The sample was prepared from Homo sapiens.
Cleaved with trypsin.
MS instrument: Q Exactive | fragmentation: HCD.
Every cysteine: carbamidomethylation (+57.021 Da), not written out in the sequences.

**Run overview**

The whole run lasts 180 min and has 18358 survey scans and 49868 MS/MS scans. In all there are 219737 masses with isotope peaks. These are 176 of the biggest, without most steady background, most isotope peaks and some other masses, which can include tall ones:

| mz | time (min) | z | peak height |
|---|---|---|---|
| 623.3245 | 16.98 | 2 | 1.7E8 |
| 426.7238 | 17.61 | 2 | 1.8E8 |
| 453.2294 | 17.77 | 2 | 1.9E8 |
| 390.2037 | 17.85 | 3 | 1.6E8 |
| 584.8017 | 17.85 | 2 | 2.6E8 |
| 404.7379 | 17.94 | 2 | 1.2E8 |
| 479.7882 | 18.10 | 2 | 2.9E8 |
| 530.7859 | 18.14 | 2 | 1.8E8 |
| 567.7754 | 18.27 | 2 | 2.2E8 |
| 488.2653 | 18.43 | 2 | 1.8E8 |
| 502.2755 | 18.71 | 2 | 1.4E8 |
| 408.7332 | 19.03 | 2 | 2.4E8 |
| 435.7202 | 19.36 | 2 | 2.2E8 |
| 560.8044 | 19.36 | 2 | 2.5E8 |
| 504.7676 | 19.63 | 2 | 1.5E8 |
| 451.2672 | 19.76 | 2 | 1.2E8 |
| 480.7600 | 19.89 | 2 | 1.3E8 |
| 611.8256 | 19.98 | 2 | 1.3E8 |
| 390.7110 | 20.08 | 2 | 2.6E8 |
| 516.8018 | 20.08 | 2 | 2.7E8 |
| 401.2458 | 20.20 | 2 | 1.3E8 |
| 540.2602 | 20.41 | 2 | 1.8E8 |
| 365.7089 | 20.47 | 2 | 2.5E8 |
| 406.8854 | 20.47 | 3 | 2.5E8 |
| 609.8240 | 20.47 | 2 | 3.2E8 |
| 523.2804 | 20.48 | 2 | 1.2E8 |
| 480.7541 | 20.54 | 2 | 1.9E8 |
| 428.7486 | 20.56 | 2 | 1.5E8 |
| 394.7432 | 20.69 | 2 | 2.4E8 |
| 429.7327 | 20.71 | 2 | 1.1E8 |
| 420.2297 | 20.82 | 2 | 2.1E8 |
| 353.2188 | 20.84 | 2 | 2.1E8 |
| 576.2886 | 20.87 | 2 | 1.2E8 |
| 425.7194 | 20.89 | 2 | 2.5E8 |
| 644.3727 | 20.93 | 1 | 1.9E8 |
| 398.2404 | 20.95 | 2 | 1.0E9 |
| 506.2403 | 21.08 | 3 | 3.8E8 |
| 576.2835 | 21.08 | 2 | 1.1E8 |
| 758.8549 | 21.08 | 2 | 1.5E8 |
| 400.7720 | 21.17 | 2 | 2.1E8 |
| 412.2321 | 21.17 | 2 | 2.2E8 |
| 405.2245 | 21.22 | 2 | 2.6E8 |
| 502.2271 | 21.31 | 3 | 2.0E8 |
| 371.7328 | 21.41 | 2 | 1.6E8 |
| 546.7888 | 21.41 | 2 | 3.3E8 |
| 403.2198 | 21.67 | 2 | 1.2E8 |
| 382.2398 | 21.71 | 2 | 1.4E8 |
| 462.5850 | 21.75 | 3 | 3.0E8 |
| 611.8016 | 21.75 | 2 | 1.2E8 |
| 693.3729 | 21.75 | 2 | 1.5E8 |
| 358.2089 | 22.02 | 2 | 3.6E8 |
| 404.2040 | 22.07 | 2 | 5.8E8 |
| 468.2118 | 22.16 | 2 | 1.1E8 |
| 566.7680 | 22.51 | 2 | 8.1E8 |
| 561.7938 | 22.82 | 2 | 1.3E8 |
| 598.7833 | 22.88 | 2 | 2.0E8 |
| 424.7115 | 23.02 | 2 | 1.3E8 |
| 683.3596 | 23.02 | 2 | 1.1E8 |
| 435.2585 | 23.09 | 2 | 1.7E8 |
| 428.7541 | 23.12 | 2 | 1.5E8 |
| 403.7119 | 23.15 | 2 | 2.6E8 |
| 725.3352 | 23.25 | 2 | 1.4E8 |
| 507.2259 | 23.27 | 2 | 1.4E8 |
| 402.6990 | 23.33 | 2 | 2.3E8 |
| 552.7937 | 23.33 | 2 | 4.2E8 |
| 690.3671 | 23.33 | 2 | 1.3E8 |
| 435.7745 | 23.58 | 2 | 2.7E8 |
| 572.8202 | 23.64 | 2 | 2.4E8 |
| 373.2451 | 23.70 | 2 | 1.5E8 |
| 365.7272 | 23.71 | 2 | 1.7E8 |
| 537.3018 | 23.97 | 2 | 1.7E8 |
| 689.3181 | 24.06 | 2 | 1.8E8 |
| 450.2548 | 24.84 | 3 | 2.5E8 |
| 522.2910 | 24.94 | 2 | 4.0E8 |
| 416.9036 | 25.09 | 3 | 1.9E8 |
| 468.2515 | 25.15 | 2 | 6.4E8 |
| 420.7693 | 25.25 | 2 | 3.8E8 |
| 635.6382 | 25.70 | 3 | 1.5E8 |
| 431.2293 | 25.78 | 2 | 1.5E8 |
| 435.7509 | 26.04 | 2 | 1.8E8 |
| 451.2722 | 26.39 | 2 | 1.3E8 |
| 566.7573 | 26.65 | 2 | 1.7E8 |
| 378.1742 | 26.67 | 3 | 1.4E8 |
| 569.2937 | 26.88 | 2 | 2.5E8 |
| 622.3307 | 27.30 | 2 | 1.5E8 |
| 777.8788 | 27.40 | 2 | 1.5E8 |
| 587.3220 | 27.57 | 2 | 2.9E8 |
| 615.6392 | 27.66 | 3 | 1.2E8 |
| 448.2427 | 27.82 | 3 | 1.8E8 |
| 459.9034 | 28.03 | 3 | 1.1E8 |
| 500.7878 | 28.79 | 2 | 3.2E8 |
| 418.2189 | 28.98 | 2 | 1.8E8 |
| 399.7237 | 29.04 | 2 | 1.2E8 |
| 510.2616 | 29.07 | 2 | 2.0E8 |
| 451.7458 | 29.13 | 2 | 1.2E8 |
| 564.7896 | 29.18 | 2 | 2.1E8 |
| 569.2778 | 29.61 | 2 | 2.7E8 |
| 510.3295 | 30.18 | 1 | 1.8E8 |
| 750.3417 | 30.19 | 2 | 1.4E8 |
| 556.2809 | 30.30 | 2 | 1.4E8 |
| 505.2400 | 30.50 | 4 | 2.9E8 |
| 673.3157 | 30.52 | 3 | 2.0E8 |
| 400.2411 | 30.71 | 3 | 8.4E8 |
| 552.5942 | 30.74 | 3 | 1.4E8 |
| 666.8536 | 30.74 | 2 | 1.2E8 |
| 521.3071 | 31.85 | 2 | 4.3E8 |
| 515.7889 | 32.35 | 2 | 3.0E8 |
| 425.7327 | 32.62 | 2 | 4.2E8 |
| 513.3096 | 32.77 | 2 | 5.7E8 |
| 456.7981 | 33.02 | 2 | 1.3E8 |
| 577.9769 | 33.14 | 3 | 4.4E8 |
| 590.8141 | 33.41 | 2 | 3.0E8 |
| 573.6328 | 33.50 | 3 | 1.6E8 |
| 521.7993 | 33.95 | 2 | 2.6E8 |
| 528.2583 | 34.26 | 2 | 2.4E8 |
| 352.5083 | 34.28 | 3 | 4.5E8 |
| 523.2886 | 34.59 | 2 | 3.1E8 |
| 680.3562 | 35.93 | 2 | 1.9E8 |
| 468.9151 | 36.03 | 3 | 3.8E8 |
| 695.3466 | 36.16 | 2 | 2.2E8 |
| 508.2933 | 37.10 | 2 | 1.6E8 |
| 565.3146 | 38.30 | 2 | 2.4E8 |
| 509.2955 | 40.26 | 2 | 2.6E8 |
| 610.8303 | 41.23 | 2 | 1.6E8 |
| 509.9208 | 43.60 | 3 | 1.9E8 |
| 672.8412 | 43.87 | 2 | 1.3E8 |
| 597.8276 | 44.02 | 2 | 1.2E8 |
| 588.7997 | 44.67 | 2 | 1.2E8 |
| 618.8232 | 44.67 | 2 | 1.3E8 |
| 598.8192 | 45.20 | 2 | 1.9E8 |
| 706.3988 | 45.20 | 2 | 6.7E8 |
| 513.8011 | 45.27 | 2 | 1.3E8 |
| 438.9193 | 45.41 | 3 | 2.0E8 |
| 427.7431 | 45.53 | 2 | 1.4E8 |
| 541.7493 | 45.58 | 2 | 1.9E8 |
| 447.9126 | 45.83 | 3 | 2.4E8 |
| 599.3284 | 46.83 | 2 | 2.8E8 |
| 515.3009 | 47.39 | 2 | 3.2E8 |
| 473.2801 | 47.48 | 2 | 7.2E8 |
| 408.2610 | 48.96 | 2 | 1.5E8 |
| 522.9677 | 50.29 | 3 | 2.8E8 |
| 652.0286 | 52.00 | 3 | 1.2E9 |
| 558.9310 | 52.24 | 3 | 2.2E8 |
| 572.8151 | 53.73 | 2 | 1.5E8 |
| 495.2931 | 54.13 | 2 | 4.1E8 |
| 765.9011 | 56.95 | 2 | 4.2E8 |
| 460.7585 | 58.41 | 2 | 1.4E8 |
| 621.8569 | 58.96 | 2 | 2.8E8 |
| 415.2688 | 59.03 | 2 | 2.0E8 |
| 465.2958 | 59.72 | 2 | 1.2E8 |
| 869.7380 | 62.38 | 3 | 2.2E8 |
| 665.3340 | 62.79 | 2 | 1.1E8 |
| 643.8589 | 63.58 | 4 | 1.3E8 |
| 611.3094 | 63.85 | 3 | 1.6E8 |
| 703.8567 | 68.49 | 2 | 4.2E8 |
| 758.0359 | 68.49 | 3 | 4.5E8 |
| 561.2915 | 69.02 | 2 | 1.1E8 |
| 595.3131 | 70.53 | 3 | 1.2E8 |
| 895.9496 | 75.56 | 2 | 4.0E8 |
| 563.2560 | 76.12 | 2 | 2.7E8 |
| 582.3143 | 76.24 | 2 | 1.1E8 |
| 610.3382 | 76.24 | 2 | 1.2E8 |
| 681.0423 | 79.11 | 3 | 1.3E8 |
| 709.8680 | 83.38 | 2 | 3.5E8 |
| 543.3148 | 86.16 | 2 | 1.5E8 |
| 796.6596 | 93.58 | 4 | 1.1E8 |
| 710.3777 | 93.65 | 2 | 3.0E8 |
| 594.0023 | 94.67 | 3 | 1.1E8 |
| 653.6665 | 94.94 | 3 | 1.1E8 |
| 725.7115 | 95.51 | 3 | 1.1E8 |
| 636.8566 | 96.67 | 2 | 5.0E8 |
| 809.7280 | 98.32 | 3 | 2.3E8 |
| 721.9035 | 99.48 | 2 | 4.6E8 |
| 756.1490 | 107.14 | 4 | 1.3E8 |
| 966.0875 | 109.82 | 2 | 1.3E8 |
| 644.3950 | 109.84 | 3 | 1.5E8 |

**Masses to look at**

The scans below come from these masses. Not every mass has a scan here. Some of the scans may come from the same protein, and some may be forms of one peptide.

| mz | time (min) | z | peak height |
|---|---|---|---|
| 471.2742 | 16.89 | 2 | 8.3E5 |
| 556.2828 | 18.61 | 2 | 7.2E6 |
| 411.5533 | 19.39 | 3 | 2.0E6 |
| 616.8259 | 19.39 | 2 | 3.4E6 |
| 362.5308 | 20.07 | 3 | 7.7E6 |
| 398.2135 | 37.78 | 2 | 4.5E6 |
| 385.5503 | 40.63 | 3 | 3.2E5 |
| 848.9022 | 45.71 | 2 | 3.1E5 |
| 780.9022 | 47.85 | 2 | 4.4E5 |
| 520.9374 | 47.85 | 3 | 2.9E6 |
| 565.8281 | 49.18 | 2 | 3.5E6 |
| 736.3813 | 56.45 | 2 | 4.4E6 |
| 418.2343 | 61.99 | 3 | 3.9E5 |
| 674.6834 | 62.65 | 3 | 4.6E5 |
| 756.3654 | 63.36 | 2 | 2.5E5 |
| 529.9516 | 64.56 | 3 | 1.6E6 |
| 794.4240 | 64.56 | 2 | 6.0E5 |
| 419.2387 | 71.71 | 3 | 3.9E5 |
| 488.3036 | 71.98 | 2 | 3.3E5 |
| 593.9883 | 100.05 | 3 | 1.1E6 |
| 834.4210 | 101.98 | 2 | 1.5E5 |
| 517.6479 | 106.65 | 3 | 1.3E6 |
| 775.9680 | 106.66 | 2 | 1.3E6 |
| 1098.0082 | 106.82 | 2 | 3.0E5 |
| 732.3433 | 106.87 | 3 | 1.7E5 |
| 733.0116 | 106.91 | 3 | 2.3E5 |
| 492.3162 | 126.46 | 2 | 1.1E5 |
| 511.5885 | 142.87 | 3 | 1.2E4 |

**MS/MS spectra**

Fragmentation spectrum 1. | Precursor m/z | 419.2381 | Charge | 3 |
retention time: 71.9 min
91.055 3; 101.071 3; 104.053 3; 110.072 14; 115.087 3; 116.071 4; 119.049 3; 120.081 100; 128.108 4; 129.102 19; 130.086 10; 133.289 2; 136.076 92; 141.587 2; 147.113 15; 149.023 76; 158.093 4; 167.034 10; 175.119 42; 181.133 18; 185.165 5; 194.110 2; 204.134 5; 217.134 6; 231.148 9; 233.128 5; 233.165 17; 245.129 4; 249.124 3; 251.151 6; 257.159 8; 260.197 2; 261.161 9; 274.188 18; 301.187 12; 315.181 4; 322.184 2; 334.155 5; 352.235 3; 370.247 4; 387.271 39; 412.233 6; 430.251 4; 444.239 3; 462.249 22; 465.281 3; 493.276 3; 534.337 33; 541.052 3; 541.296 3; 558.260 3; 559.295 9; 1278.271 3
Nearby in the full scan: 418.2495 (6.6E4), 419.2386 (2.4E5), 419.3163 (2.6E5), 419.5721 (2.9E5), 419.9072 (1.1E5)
Peptide call: KWFPYFLVR (99%)
Source protein: Thiol S-methyltransferase TMT1A (TMT1A, Q9H8H3)
Explained peaks: [(175.119, "y1"), (274.188, "y2"), (387.271, "y3"), (534.337, "y4"), (315.181, "b2"), (158.093, "b2^2"), (462.249, "b3"), (559.295, "b4"), (541.296, "b8^2"), (257.159, "y2-17"), (370.247, "y3-17"), (444.239, "b3-18"), (217.134, "int. FP-28"), (233.165, "int. FL-28"), (245.129, "int. FP"), (261.161, "int. FL"), (334.155, "int. WF"), (120.081, "imm. F"), (136.076, "imm. Y")]

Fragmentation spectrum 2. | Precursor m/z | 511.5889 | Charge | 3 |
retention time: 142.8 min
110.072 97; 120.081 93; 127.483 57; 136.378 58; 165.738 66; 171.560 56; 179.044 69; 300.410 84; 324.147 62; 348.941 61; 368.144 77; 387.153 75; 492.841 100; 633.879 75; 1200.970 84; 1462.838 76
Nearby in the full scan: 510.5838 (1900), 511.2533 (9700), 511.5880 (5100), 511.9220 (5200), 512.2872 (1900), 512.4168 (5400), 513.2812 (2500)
Peptide call: no confident match

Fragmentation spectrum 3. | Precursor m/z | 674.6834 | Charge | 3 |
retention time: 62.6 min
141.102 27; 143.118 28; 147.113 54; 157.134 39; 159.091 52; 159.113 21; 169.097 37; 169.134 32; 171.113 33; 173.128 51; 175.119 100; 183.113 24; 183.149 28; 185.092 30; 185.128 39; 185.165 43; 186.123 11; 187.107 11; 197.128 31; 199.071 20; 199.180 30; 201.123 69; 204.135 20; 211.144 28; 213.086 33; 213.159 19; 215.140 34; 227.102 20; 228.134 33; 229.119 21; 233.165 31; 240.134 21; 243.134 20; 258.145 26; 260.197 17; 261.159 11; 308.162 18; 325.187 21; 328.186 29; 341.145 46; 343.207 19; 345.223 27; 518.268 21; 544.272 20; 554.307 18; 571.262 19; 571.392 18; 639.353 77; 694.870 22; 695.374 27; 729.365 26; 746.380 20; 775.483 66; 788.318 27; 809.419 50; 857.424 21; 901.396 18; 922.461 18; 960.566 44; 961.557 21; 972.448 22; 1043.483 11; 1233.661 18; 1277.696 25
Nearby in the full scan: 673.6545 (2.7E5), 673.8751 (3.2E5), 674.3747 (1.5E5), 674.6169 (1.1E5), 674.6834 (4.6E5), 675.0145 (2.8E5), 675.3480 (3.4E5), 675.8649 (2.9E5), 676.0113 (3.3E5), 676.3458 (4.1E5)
Peptide call: LLGEEGVALPAN[Deamidated]GAGGPGGASAR (85%)
Source protein: Solute carrier family 12 member 9 (SLC12A9, Q9BXP2)
Explained peaks: [(175.119, "y1"), (518.268, "y6"), (308.162, "y7^2"), (729.365, "y9"), (857.424, "y11"), (972.448, "y12"), (1043.483, "y13"), (199.180, "a2")]

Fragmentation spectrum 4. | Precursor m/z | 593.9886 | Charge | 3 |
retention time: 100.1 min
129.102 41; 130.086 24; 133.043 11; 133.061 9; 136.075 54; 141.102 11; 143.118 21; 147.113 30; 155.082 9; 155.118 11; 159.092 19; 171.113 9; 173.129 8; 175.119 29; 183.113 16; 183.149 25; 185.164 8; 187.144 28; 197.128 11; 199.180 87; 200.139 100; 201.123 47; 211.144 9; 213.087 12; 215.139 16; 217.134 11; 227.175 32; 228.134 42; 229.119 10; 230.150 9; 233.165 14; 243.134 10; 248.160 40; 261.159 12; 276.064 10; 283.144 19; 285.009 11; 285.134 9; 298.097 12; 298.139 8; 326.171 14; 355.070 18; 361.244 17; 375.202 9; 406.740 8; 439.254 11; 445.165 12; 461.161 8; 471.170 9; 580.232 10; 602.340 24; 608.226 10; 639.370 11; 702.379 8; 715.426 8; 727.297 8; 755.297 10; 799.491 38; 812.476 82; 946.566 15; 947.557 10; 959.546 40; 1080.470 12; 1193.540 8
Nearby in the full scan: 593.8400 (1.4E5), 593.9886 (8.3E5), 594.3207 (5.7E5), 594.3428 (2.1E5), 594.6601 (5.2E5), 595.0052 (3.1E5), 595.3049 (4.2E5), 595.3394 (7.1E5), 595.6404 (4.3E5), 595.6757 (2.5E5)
Peptide call: ILFYCHFPDLLLTK (99%)
Source protein: Alpha-1,3/1,6-mannosyltransferase ALG2 (ALG2, Q9H553)
Explained peaks: [(147.113, "y1"), (248.160, "y2"), (361.244, "y3"), (799.491, "y7"), (946.566, "y8"), (227.175, "b2"), (1193.540, "b9"), (129.102, "y1-18"), (130.086, "y1-17"), (230.150, "y2-18"), (199.180, "a2"), (326.171, "int. PDL"), (439.254, "int. PDLL"), (445.165, "int. CHF"), (461.161, "int. YCH"), (471.170, "int. FYC"), (608.226, "int. FYCH"), (133.043, "imm. C(cam)"), (136.075, "imm. Y")]
Likely interfering peptide: NIFPIWALGR [z=2] - y1 175.119, b2 228.134, b3 375.202, y5 602.340, y6 715.426, y7 812.476, y8 959.546

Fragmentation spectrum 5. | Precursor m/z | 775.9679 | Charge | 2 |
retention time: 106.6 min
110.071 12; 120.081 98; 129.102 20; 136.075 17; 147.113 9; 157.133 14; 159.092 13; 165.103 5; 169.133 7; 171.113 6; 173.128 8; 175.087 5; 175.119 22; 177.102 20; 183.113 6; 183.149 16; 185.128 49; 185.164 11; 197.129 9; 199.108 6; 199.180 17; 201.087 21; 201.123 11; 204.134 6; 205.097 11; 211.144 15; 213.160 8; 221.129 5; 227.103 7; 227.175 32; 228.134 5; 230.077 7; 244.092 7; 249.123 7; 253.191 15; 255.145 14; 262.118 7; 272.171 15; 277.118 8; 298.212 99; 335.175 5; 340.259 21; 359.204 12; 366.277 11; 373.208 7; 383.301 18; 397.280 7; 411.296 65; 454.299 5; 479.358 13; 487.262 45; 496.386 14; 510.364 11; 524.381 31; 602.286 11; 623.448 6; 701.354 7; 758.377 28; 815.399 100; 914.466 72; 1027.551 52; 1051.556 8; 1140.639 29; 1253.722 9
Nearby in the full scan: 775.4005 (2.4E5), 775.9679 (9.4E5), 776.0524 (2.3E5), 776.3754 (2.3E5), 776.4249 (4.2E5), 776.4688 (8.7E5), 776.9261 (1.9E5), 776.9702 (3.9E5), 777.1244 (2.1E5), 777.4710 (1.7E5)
Peptide call: ALLLLLVGGVDQSPR (99%)
Source protein: DNA replication licensing factor MCM7 (MCM7, P33993)
Explained peaks: [(175.119, "y1"), (272.171, "y2"), (359.204, "y3"), (487.262, "y4"), (602.286, "y5"), (701.354, "y6"), (758.377, "y7"), (815.399, "y8"), (914.466, "y9"), (1027.551, "y10"), (1140.639, "y11"), (1253.722, "y12"), (185.128, "b2"), (298.212, "b3"), (411.296, "b4"), (524.381, "b5"), (255.145, "y2-17"), (157.133, "a2"), (383.301, "a4"), (496.386, "a5"), (185.164, "int. LV-28"), (199.180, "int. LL-28"), (213.160, "int. LV"), (227.175, "int. LL"), (244.092, "int. DQ"), (340.259, "int. LLL")]

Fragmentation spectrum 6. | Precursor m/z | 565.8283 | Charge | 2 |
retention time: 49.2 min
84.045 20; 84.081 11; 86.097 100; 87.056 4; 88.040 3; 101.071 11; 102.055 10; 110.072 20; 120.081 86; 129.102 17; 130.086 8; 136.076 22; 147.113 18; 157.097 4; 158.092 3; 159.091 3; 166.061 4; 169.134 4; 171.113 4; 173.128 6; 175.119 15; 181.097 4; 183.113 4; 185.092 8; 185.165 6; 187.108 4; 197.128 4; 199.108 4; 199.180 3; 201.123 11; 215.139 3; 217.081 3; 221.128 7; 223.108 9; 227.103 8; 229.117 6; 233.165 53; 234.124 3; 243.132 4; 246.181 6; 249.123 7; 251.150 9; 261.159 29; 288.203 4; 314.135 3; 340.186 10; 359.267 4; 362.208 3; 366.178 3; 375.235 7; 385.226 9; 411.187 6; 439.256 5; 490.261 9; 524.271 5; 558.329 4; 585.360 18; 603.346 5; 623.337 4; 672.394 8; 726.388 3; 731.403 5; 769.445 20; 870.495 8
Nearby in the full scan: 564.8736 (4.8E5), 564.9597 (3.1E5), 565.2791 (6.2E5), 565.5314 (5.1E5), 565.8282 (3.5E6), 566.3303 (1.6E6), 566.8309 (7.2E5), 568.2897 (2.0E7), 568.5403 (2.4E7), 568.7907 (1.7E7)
Peptide call: LFTPSPEIVK (99%)
Source protein: Polyribonucleotide nucleotidyltransferase 1, mitochondrial (PNPT1, Q8TCS8)
Explained peaks: [(147.113, "y1"), (246.181, "y2"), (359.267, "y3"), (585.360, "y5"), (672.394, "y6"), (769.445, "y7"), (385.226, "y7^2"), (870.495, "y8"), (261.159, "b2"), (362.208, "b3"), (129.102, "y1-18"), (130.086, "y1-17"), (233.165, "a2"), (157.097, "int. PS-28"), (171.113, "int. TP-28"), (181.097, "int. TP-18"), (185.092, "int. PS"), (199.108, "int. TP"), (215.139, "int. EI-28"), (221.128, "int. FT-28"), (227.103, "int. PE"), (243.132, "int. EI"), (249.123, "int. FT"), (314.135, "int. SPE"), (340.186, "int. PEI"), (411.187, "int. PSPE"), (439.256, "int. PEIV"), (524.271, "int. PSPEI"), (623.337, "int. PSPEIV"), (84.045, "imm. E-18"), (84.081, "imm. K-17"), (86.097, "imm. L/I"), (102.055, "imm. E"), (120.081, "imm. F")]

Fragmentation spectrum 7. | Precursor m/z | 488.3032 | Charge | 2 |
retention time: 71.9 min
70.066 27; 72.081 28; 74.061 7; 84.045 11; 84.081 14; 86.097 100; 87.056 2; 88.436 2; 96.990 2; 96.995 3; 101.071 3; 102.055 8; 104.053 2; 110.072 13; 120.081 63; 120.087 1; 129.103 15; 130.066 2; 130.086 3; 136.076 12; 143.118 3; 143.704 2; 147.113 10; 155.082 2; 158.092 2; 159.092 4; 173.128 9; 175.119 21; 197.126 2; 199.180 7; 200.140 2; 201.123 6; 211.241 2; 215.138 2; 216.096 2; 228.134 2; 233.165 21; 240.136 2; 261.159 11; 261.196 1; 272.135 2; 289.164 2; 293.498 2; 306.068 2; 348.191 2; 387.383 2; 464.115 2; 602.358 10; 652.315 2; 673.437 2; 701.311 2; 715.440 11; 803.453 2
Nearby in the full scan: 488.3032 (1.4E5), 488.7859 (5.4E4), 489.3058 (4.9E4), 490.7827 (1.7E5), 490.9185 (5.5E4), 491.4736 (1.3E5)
Peptide call: FLLLSINR (35%)
Source protein: Alpha-1,3/1,6-mannosyltransferase ALG2 (ALG2, Q9H553), if the peptide is right
Explained peaks: [(175.119, "y1"), (289.164, "y2"), (602.358, "y5"), (715.440, "y6"), (261.159, "b2"), (158.092, "y1-17"), (272.135, "y2-17"), (233.165, "a2"), (173.128, "int. LS-28"), (200.140, "int. IN-28"), (201.123, "int. LS"), (228.134, "int. IN"), (86.097, "imm. L/I"), (87.056, "imm. N"), (120.081, "imm. F")]

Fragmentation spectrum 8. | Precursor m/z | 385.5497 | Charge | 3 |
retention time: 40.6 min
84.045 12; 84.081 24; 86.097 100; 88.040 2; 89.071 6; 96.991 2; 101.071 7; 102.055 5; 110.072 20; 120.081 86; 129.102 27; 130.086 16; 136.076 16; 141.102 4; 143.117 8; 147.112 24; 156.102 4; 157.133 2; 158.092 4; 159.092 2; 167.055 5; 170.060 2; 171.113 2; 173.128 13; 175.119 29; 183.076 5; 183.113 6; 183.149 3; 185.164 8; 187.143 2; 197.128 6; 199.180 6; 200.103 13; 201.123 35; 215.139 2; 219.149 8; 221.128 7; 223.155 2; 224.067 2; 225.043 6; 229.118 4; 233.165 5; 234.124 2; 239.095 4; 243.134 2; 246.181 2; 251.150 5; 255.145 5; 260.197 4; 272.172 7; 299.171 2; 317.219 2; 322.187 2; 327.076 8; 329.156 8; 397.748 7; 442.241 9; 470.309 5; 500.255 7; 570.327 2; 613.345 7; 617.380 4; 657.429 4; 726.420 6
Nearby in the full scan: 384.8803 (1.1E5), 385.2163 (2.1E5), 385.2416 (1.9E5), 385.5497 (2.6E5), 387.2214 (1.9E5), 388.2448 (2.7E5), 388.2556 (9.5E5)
Peptide call: GAQPSPFVPVR (65%)
Source protein: Maestro heat-like repeat-containing protein family member 7 (MROH7, Q68CQ1), if the peptide is right
Explained peaks: [(175.119, "y1"), (470.309, "y4"), (617.380, "y5"), (158.092, "y1-17"), (101.071, "a2"), (84.045, "imm. Q-17"), (120.081, "imm. F")]

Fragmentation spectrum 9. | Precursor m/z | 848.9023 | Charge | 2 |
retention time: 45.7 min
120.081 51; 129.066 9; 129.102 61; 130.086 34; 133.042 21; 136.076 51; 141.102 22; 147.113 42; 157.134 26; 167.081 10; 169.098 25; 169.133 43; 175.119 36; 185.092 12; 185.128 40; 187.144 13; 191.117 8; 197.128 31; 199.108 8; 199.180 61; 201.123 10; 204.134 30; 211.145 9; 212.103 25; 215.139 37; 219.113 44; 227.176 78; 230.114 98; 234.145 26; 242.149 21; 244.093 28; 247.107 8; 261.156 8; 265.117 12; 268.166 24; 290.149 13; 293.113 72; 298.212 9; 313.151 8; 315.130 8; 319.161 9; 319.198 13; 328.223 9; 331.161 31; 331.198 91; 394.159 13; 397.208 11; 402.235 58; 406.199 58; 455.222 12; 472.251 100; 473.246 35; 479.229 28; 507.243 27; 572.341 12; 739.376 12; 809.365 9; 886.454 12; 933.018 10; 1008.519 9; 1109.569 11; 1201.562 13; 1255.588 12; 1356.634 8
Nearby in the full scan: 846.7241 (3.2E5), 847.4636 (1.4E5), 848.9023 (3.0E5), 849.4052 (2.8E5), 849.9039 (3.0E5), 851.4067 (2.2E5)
Peptide call: LAGDACTCLYAVAPSK (99%)
Source protein: Superkiller complex protein 3 (SKIC3, Q6PGP7)
Explained peaks: [(147.113, "y1"), (234.145, "y2"), (331.198, "y3"), (402.235, "y4"), (572.341, "y6"), (1008.519, "y9"), (1109.569, "y10"), (185.128, "b2"), (242.149, "b3"), (129.102, "y1-18"), (130.086, "y1-17"), (157.134, "a2"), (244.093, "int. AGD"), (268.166, "int. VAP"), (315.130, "int. AGDA"), (133.042, "imm. C(cam)"), (136.076, "imm. Y")]

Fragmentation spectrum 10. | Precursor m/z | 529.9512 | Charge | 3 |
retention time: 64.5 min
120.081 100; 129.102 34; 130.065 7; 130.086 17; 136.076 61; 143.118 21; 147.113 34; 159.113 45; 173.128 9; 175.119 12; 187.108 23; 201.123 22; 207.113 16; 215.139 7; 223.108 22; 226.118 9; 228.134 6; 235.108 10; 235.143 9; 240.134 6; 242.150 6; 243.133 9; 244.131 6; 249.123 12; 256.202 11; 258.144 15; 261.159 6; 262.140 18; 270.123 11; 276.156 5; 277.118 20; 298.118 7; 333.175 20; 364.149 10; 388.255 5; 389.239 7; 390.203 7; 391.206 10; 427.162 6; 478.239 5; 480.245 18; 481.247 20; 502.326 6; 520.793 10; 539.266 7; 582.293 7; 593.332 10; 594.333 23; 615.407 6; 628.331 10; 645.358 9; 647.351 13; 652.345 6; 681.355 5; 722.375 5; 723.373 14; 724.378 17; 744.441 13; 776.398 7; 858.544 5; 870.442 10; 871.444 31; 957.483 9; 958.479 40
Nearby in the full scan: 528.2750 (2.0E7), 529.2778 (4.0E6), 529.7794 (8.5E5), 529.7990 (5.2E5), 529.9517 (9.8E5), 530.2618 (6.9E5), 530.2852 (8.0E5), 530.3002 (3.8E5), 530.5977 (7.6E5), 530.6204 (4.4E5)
Peptide call: GPQEVAVYVQELQK (90%)
Source protein: Early endosome antigen 1 (EEA1, Q15075)
Explained peaks: [(147.113, "y1"), (388.255, "y3"), (645.358, "y5"), (582.293, "b6"), (681.355, "b7"), (129.102, "y1-18"), (130.086, "y1-17"), (258.144, "y2-17"), (628.331, "y5-17"), (136.076, "imm. Y")]

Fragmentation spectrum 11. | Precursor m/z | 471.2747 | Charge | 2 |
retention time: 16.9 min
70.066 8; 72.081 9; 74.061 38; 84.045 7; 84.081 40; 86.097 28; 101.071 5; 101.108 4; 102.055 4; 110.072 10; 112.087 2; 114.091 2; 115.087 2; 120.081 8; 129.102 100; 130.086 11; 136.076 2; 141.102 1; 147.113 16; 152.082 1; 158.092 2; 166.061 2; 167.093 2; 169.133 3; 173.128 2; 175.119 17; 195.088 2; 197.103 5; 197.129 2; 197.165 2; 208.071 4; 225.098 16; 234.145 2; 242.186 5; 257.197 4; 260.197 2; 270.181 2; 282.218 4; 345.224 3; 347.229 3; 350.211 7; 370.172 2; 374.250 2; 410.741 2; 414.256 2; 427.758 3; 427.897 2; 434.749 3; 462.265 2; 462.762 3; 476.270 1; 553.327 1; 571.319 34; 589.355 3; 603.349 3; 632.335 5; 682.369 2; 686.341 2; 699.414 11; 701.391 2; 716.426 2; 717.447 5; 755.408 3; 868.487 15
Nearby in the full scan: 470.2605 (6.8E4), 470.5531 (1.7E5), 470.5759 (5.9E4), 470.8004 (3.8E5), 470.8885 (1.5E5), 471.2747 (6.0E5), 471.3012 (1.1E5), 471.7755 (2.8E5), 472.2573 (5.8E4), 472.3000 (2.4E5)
Peptide call: SHKLESIK (99%)
Source protein: Early endosome antigen 1 (EEA1, Q15075)
Explained peaks: [(147.113, "y1"), (260.197, "y2"), (347.229, "y3"), (476.270, "y4"), (589.355, "y5"), (717.447, "y6"), (427.758, "y7^2"), (225.098, "b2"), (129.102, "y1-18"), (130.086, "y1-17"), (242.186, "y2-18"), (197.103, "a2"), (462.265, "p-18^2"), (462.762, "p-17^2"), (84.045, "imm. E-18"), (84.081, "imm. K-17"), (86.097, "imm. L/I"), (101.108, "imm. K"), (102.055, "imm. E"), (110.072, "imm. H")]

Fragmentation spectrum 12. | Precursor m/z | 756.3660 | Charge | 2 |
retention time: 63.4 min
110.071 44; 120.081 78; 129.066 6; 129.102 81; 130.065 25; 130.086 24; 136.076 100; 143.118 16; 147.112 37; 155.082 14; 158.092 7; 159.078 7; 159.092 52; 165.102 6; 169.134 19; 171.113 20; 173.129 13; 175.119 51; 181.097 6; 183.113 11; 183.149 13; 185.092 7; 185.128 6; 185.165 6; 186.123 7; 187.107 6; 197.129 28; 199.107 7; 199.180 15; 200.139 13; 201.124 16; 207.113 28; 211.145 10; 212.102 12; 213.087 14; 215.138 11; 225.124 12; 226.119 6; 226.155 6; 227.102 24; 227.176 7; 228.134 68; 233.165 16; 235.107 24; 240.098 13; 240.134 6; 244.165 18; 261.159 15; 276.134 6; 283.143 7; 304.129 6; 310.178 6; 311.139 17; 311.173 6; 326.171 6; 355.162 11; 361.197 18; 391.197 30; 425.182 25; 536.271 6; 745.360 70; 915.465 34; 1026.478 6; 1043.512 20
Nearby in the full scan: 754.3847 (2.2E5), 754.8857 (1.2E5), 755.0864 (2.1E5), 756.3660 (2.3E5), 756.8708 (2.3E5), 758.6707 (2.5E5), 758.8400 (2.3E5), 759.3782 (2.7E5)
Peptide call: YASFQGIPSAEWR (99%)
Source protein: LHFPL tetraspan subfamily member 6 protein (LHFPL6, Q9Y693)
Explained peaks: [(175.119, "y1"), (361.197, "y2"), (745.360, "y6"), (915.465, "y8"), (235.107, "b2"), (158.092, "y1-17"), (304.129, "b3-18"), (207.113, "a2"), (120.081, "imm. F"), (136.076, "imm. Y"), (159.092, "imm. W")]

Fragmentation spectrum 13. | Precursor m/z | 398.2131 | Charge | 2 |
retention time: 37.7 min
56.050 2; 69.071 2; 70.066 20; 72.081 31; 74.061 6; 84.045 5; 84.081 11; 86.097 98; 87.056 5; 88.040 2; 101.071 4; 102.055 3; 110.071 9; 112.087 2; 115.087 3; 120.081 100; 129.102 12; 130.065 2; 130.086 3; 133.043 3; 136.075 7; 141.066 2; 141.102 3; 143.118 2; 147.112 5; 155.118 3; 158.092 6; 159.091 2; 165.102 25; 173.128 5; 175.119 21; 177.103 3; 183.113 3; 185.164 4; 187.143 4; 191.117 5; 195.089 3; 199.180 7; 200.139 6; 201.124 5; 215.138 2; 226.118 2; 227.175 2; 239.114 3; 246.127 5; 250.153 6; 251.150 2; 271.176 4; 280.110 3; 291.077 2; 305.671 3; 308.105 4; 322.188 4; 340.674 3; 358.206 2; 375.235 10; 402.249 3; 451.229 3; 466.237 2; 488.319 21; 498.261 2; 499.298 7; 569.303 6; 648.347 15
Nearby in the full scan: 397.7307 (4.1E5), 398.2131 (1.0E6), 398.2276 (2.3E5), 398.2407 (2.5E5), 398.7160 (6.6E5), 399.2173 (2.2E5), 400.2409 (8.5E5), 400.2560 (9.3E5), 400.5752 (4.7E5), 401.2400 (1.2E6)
Peptide call: not identified

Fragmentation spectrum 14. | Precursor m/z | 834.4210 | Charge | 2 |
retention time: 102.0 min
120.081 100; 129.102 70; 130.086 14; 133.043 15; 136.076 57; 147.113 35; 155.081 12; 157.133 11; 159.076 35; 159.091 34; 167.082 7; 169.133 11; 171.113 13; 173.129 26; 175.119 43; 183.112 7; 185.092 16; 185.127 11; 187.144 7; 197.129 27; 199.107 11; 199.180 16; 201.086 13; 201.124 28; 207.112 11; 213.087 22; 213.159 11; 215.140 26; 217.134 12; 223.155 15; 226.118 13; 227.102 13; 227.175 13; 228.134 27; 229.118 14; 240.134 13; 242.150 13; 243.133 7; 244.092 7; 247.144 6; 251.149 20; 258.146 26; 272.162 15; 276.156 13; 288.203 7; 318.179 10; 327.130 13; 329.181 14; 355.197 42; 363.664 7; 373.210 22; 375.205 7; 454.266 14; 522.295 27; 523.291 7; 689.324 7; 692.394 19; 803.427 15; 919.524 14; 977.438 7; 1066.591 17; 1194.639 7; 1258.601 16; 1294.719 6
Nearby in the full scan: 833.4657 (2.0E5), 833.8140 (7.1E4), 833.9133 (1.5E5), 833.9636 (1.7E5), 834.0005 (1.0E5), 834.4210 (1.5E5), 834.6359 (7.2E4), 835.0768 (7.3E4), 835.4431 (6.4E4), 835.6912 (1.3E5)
Peptide call: unidentified

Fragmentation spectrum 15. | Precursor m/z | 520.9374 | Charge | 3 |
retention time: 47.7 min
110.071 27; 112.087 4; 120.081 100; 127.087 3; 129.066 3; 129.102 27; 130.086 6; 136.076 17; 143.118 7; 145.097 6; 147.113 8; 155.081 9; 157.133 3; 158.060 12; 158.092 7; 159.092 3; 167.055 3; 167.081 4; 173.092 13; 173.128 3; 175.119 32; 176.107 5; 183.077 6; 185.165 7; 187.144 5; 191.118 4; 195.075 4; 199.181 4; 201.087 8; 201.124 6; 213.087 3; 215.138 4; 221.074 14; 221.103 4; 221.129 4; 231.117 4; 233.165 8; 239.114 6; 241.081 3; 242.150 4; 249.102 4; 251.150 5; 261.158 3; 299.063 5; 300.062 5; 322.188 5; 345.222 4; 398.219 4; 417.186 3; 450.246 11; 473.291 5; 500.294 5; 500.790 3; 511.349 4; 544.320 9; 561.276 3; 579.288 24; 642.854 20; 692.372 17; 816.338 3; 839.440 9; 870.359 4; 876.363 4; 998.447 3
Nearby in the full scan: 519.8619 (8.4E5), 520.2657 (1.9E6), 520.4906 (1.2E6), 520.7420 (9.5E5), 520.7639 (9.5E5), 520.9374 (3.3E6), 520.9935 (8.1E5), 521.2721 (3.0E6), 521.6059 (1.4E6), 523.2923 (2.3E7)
Peptide call: M[Oxidation]EAEREAVRQGIR (90%)
Source protein: Complexin-1 (CPLX1, O14810)
Explained peaks: [(175.119, "y1"), (345.222, "y3"), (473.291, "y4"), (642.854, "y11^2"), (158.092, "y1-17"), (213.087, "b2-64"), (112.087, "imm. R-17")]

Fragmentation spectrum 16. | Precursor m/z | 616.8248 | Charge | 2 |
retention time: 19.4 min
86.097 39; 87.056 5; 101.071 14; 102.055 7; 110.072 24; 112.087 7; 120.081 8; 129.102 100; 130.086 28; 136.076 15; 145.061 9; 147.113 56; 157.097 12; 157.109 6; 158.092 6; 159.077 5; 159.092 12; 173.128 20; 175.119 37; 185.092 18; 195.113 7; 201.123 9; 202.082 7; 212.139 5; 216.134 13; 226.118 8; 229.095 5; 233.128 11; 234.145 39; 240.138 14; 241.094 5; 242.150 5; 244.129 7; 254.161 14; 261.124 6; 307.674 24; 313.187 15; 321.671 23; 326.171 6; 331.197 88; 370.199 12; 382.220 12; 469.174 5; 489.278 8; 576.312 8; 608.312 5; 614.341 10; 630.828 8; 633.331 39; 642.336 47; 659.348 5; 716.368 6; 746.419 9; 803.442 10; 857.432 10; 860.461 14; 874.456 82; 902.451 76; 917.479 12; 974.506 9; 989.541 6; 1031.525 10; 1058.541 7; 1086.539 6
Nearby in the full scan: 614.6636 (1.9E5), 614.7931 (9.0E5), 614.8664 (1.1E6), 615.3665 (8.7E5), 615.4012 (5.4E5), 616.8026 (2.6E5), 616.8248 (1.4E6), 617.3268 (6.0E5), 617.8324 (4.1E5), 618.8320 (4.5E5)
Peptide call: RPQPYPYPSK (99%)
Source protein: Thioredoxin-related transmembrane protein 1 (TMX1, Q9H3N1)
Explained peaks: [(147.113, "y1"), (234.145, "y2"), (331.197, "y3"), (254.161, "b2"), (382.220, "b3"), (642.336, "b5"), (321.671, "b5^2"), (370.199, "b6^2"), (902.451, "b7"), (1086.539, "b9"), (129.102, "y1-18"), (130.086, "y1-17"), (216.134, "y2-18"), (313.187, "y3-18"), (614.341, "a5"), (874.456, "a7"), (1058.541, "a9"), (608.312, "p-17^2"), (101.071, "imm. Q"), (112.087, "imm. R-17"), (136.076, "imm. Y")]

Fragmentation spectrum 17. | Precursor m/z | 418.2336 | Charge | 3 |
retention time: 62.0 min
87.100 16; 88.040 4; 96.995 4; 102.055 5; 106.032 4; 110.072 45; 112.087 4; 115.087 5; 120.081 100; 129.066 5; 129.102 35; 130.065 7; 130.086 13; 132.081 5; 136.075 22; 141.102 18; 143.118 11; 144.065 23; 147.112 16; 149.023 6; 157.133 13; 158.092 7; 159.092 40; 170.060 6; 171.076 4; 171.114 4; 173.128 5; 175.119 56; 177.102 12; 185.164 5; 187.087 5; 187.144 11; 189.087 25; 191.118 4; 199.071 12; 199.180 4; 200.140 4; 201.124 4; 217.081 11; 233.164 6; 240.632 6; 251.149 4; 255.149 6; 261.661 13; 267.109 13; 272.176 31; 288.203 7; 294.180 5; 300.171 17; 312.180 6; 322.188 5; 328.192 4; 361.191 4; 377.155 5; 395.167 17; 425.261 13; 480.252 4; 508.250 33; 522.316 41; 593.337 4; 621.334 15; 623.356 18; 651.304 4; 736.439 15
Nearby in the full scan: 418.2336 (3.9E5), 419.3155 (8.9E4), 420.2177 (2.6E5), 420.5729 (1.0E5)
Peptide call: DTLWLTPLHR selected as M+1 (70%); alternatively DSKWLTPLHR (20%)
More than one sequence is compatible with the scan.
Explained peaks (best match): [(175.119, "y1"), (312.180, "y2"), (425.261, "y3"), (522.316, "y4"), (261.661, "y4^2"), (623.356, "y5"), (736.439, "y6"), (217.081, "b2"), (158.092, "y1-17"), (199.071, "b2-18"), (88.040, "a1"), (189.087, "a2"), (110.072, "imm. H"), (112.087, "imm. R-17"), (159.092, "imm. W")]

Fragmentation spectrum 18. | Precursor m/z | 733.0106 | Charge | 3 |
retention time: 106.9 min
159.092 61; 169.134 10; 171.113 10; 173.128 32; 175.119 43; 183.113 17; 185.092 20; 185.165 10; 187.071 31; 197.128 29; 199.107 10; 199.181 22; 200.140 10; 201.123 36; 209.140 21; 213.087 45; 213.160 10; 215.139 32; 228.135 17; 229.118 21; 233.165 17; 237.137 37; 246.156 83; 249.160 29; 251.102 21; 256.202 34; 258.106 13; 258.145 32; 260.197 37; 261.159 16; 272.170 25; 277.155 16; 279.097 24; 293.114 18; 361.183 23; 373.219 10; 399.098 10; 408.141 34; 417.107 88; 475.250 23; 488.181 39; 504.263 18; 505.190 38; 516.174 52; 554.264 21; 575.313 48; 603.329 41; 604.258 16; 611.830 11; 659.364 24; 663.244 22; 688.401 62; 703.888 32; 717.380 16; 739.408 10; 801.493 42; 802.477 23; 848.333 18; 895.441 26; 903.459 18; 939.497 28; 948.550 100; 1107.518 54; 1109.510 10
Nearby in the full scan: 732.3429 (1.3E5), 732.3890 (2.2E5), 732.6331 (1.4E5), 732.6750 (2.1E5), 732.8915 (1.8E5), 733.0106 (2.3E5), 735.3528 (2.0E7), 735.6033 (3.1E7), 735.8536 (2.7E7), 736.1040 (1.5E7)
Peptide call: YDEYGFLTVPDYEVEDLK selected as M+2 (90%)
Source protein: TBC1 domain family member 2A (TBC1D2, Q9BYX2)
Explained peaks: [(260.197, "y2"), (504.263, "y4"), (603.329, "y5"), (895.441, "y7"), (1107.518, "y9"), (554.264, "y9^2"), (279.097, "b2"), (408.141, "b3"), (251.102, "a2")]

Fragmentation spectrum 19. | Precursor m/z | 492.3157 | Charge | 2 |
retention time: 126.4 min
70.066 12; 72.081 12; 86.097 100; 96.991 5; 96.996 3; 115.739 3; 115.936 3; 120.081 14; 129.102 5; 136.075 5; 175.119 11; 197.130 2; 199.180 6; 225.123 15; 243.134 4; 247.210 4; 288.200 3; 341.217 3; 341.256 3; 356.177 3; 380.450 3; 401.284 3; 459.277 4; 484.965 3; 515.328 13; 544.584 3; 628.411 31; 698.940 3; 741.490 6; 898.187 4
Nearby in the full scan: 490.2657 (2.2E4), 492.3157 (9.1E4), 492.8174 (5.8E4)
Peptide call: [Acetyl]-SLILNILR (99%)
Source protein: Mitochondrial fission regulator 2 (MTFR2, Q6P444)
Explained peaks: [(175.119, "y1"), (288.200, "y2"), (401.284, "y3"), (515.328, "y4"), (628.411, "y5"), (741.490, "y6"), (243.134, "b2"), (225.123, "b2-18"), (341.217, "int. ILN"), (86.097, "imm. L/I")]

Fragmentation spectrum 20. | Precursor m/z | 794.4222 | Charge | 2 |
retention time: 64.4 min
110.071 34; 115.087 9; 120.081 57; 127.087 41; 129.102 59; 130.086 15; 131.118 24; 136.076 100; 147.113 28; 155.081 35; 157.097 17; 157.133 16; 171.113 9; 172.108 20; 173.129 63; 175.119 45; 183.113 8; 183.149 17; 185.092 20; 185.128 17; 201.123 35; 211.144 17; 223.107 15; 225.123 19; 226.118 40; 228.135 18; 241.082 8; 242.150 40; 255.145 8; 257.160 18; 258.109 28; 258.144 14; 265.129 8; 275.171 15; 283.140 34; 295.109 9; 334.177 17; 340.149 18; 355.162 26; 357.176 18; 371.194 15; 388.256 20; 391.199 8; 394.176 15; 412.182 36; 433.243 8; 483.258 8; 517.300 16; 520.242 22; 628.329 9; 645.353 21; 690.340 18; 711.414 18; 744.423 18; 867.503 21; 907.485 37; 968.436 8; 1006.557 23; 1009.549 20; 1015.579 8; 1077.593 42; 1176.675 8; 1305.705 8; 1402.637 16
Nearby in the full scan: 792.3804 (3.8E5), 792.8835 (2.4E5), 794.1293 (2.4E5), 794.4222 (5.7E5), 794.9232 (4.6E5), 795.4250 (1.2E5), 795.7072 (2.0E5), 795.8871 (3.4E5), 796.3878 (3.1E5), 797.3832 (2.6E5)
Same neutral mass as scan 10, in a different charge state and at about the same time. Shared peaks include that scan's y1, y3 and y5.
Peptide call: GPQEVAVYVQELQK (99%)
Source protein: Early endosome antigen 1 (EEA1, Q15075)
Explained peaks: [(147.113, "y1"), (275.171, "y2"), (388.256, "y3"), (517.300, "y4"), (645.353, "y5"), (744.423, "y6"), (907.485, "y7"), (1006.557, "y8"), (1077.593, "y9"), (1305.705, "y11"), (155.081, "b2"), (283.140, "b3"), (412.182, "b4"), (129.102, "y1-18"), (130.086, "y1-17"), (257.160, "y2-18"), (258.144, "y2-17"), (628.329, "y5-17"), (265.129, "b3-18"), (394.176, "b4-18"), (127.087, "a2"), (255.145, "a3"), (334.177, "int. AVY"), (355.162, "int. PQE"), (357.176, "int. QEV"), (371.194, "int. QEL"), (391.199, "int. YVQ"), (433.243, "int. VAVY"), (520.242, "int. YVQE"), (136.076, "imm. Y")]

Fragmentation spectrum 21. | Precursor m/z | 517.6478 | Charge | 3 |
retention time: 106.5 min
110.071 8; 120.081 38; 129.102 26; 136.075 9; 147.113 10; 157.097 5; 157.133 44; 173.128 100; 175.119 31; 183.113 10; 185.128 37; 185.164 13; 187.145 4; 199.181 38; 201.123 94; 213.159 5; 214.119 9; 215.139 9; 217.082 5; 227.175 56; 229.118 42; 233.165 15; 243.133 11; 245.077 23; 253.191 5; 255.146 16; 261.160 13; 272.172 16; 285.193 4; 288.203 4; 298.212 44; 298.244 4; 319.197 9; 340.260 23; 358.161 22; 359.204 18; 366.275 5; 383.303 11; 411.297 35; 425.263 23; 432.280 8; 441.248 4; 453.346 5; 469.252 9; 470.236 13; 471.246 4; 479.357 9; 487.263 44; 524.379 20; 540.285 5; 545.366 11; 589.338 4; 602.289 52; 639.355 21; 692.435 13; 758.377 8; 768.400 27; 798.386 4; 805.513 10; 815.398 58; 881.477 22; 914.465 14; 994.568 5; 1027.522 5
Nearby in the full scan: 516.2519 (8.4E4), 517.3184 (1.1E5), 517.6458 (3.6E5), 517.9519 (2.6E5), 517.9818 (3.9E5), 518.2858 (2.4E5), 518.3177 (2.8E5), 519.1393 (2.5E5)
Same neutral mass as scan 5, in a different charge state and at about the same time. Shared peaks include scan 5's y1, y2, y3, y4, y5, y7, y8 and y9.
Peptide call: ALLLLLVGGVDQSPR (99%)
Source protein: DNA replication licensing factor MCM7 (MCM7, P33993)
Explained peaks: [(175.119, "y1"), (272.172, "y2"), (359.204, "y3"), (487.263, "y4"), (602.289, "y5"), (758.377, "y7"), (815.398, "y8"), (914.465, "y9"), (185.128, "b2"), (298.212, "b3"), (411.297, "b4"), (524.379, "b5"), (255.146, "y2-17"), (469.252, "y4-18"), (470.236, "y4-17"), (157.133, "a2"), (383.303, "a4"), (214.119, "int. VGG"), (340.260, "int. LLL"), (453.346, "int. LLLL")]

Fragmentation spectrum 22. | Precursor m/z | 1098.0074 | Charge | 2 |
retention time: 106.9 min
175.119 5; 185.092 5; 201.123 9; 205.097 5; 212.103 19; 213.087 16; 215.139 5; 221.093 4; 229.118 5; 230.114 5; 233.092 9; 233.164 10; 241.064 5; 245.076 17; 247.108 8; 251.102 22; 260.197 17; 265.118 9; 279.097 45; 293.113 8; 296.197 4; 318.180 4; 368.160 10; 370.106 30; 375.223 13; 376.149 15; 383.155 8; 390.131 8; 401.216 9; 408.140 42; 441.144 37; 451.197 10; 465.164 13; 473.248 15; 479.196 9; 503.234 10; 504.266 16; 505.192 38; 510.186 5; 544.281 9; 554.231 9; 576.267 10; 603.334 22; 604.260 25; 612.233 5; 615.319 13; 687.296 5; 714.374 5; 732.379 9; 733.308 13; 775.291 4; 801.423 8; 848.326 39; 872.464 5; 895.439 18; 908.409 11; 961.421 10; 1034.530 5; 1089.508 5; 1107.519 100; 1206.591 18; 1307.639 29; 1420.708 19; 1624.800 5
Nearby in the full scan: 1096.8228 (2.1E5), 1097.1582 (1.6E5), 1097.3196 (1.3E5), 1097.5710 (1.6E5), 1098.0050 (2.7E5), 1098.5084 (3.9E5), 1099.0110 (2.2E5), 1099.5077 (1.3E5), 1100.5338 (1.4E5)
Peptide call: YDEYGFLTVPDYEVEDLK (99%)
Source protein: TBC1 domain family member 2A (TBC1D2, Q9BYX2)
Explained peaks: [(260.197, "y2"), (375.223, "y3"), (504.266, "y4"), (603.334, "y5"), (732.379, "y6"), (895.439, "y7"), (1107.519, "y9"), (1206.591, "y10"), (1307.639, "y11"), (1420.708, "y12"), (1624.800, "y14"), (279.097, "b2"), (408.140, "b3"), (775.291, "b6"), (714.374, "y6-18"), (390.131, "b3-18"), (251.102, "a2"), (185.092, "int. PD-28"), (201.123, "int. TV"), (205.097, "int. GF"), (213.087, "int. PD"), (215.139, "int. LT"), (221.093, "int. YG"), (229.118, "int. EV"), (245.076, "int. DE"), (265.118, "int. EY-28"), (293.113, "int. EY"), (318.180, "int. GFL"), (368.160, "int. YGF"), (376.149, "int. PDY"), (465.164, "int. DEYG"), (505.192, "int. PDYE"), (604.260, "int. PDYEV"), (733.308, "int. PDYEVE")]

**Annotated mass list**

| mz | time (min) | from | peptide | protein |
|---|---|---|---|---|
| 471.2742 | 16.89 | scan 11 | SHKLESIK | EEA1 |
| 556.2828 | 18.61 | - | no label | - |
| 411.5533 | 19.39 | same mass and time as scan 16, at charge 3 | RPQPYPYPSK | TMX1 |
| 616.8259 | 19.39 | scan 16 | RPQPYPYPSK | TMX1 |
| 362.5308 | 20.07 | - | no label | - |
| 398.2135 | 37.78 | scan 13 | no label | - |
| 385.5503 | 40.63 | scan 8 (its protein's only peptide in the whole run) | GAQPSPFVPVR (uncertain) | MROH7, if the peptide is right (rests on one peptide) |
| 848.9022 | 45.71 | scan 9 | LAGDACTCLYAVAPSK | SKIC3 |
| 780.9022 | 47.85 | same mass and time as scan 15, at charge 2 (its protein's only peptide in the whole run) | M[Oxidation]EAEREAVRQGIR | CPLX1 (rests on one peptide) |
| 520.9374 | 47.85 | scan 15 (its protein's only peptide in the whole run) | M[Oxidation]EAEREAVRQGIR | CPLX1 (rests on one peptide) |
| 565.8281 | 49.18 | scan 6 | LFTPSPEIVK | PNPT1 |
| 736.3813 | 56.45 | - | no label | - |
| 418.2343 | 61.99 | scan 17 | DTLWLTPLHR selected as M+1 (uncertain) | - |
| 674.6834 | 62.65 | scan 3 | LLGEEGVALPAN[Deamidated]GAGGPGGASAR | SLC12A9 |
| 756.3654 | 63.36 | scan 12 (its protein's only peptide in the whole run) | YASFQGIPSAEWR | LHFPL6 (rests on one peptide) |
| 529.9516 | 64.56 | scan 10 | GPQEVAVYVQELQK | EEA1 |
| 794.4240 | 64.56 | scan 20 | GPQEVAVYVQELQK | EEA1 |
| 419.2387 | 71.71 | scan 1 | KWFPYFLVR | TMT1A |
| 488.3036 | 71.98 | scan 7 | FLLLSINR (only a guess) | ALG2, if the peptide is right |
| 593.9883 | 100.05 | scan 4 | ILFYCHFPDLLLTK | ALG2 |
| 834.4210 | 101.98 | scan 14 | no label | - |
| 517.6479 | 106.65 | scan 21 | ALLLLLVGGVDQSPR | MCM7 |
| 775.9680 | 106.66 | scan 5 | ALLLLLVGGVDQSPR | MCM7 |
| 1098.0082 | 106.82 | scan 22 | YDEYGFLTVPDYEVEDLK | TBC1D2 |
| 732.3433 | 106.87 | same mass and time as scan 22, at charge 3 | YDEYGFLTVPDYEVEDLK | TBC1D2 |
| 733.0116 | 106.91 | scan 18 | YDEYGFLTVPDYEVEDLK selected as M+2 | TBC1D2 |
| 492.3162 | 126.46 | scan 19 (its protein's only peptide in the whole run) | [Acetyl]-SLILNILR | MTFR2 (rests on one peptide) |
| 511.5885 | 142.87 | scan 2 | no label | - |

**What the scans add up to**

- Scans 10, 11 and 20: 2 peptides of Early endosome antigen 1 (EEA1, Q15075). These scans cover residues 279-292 and 1149-1156 of its 1411 residues.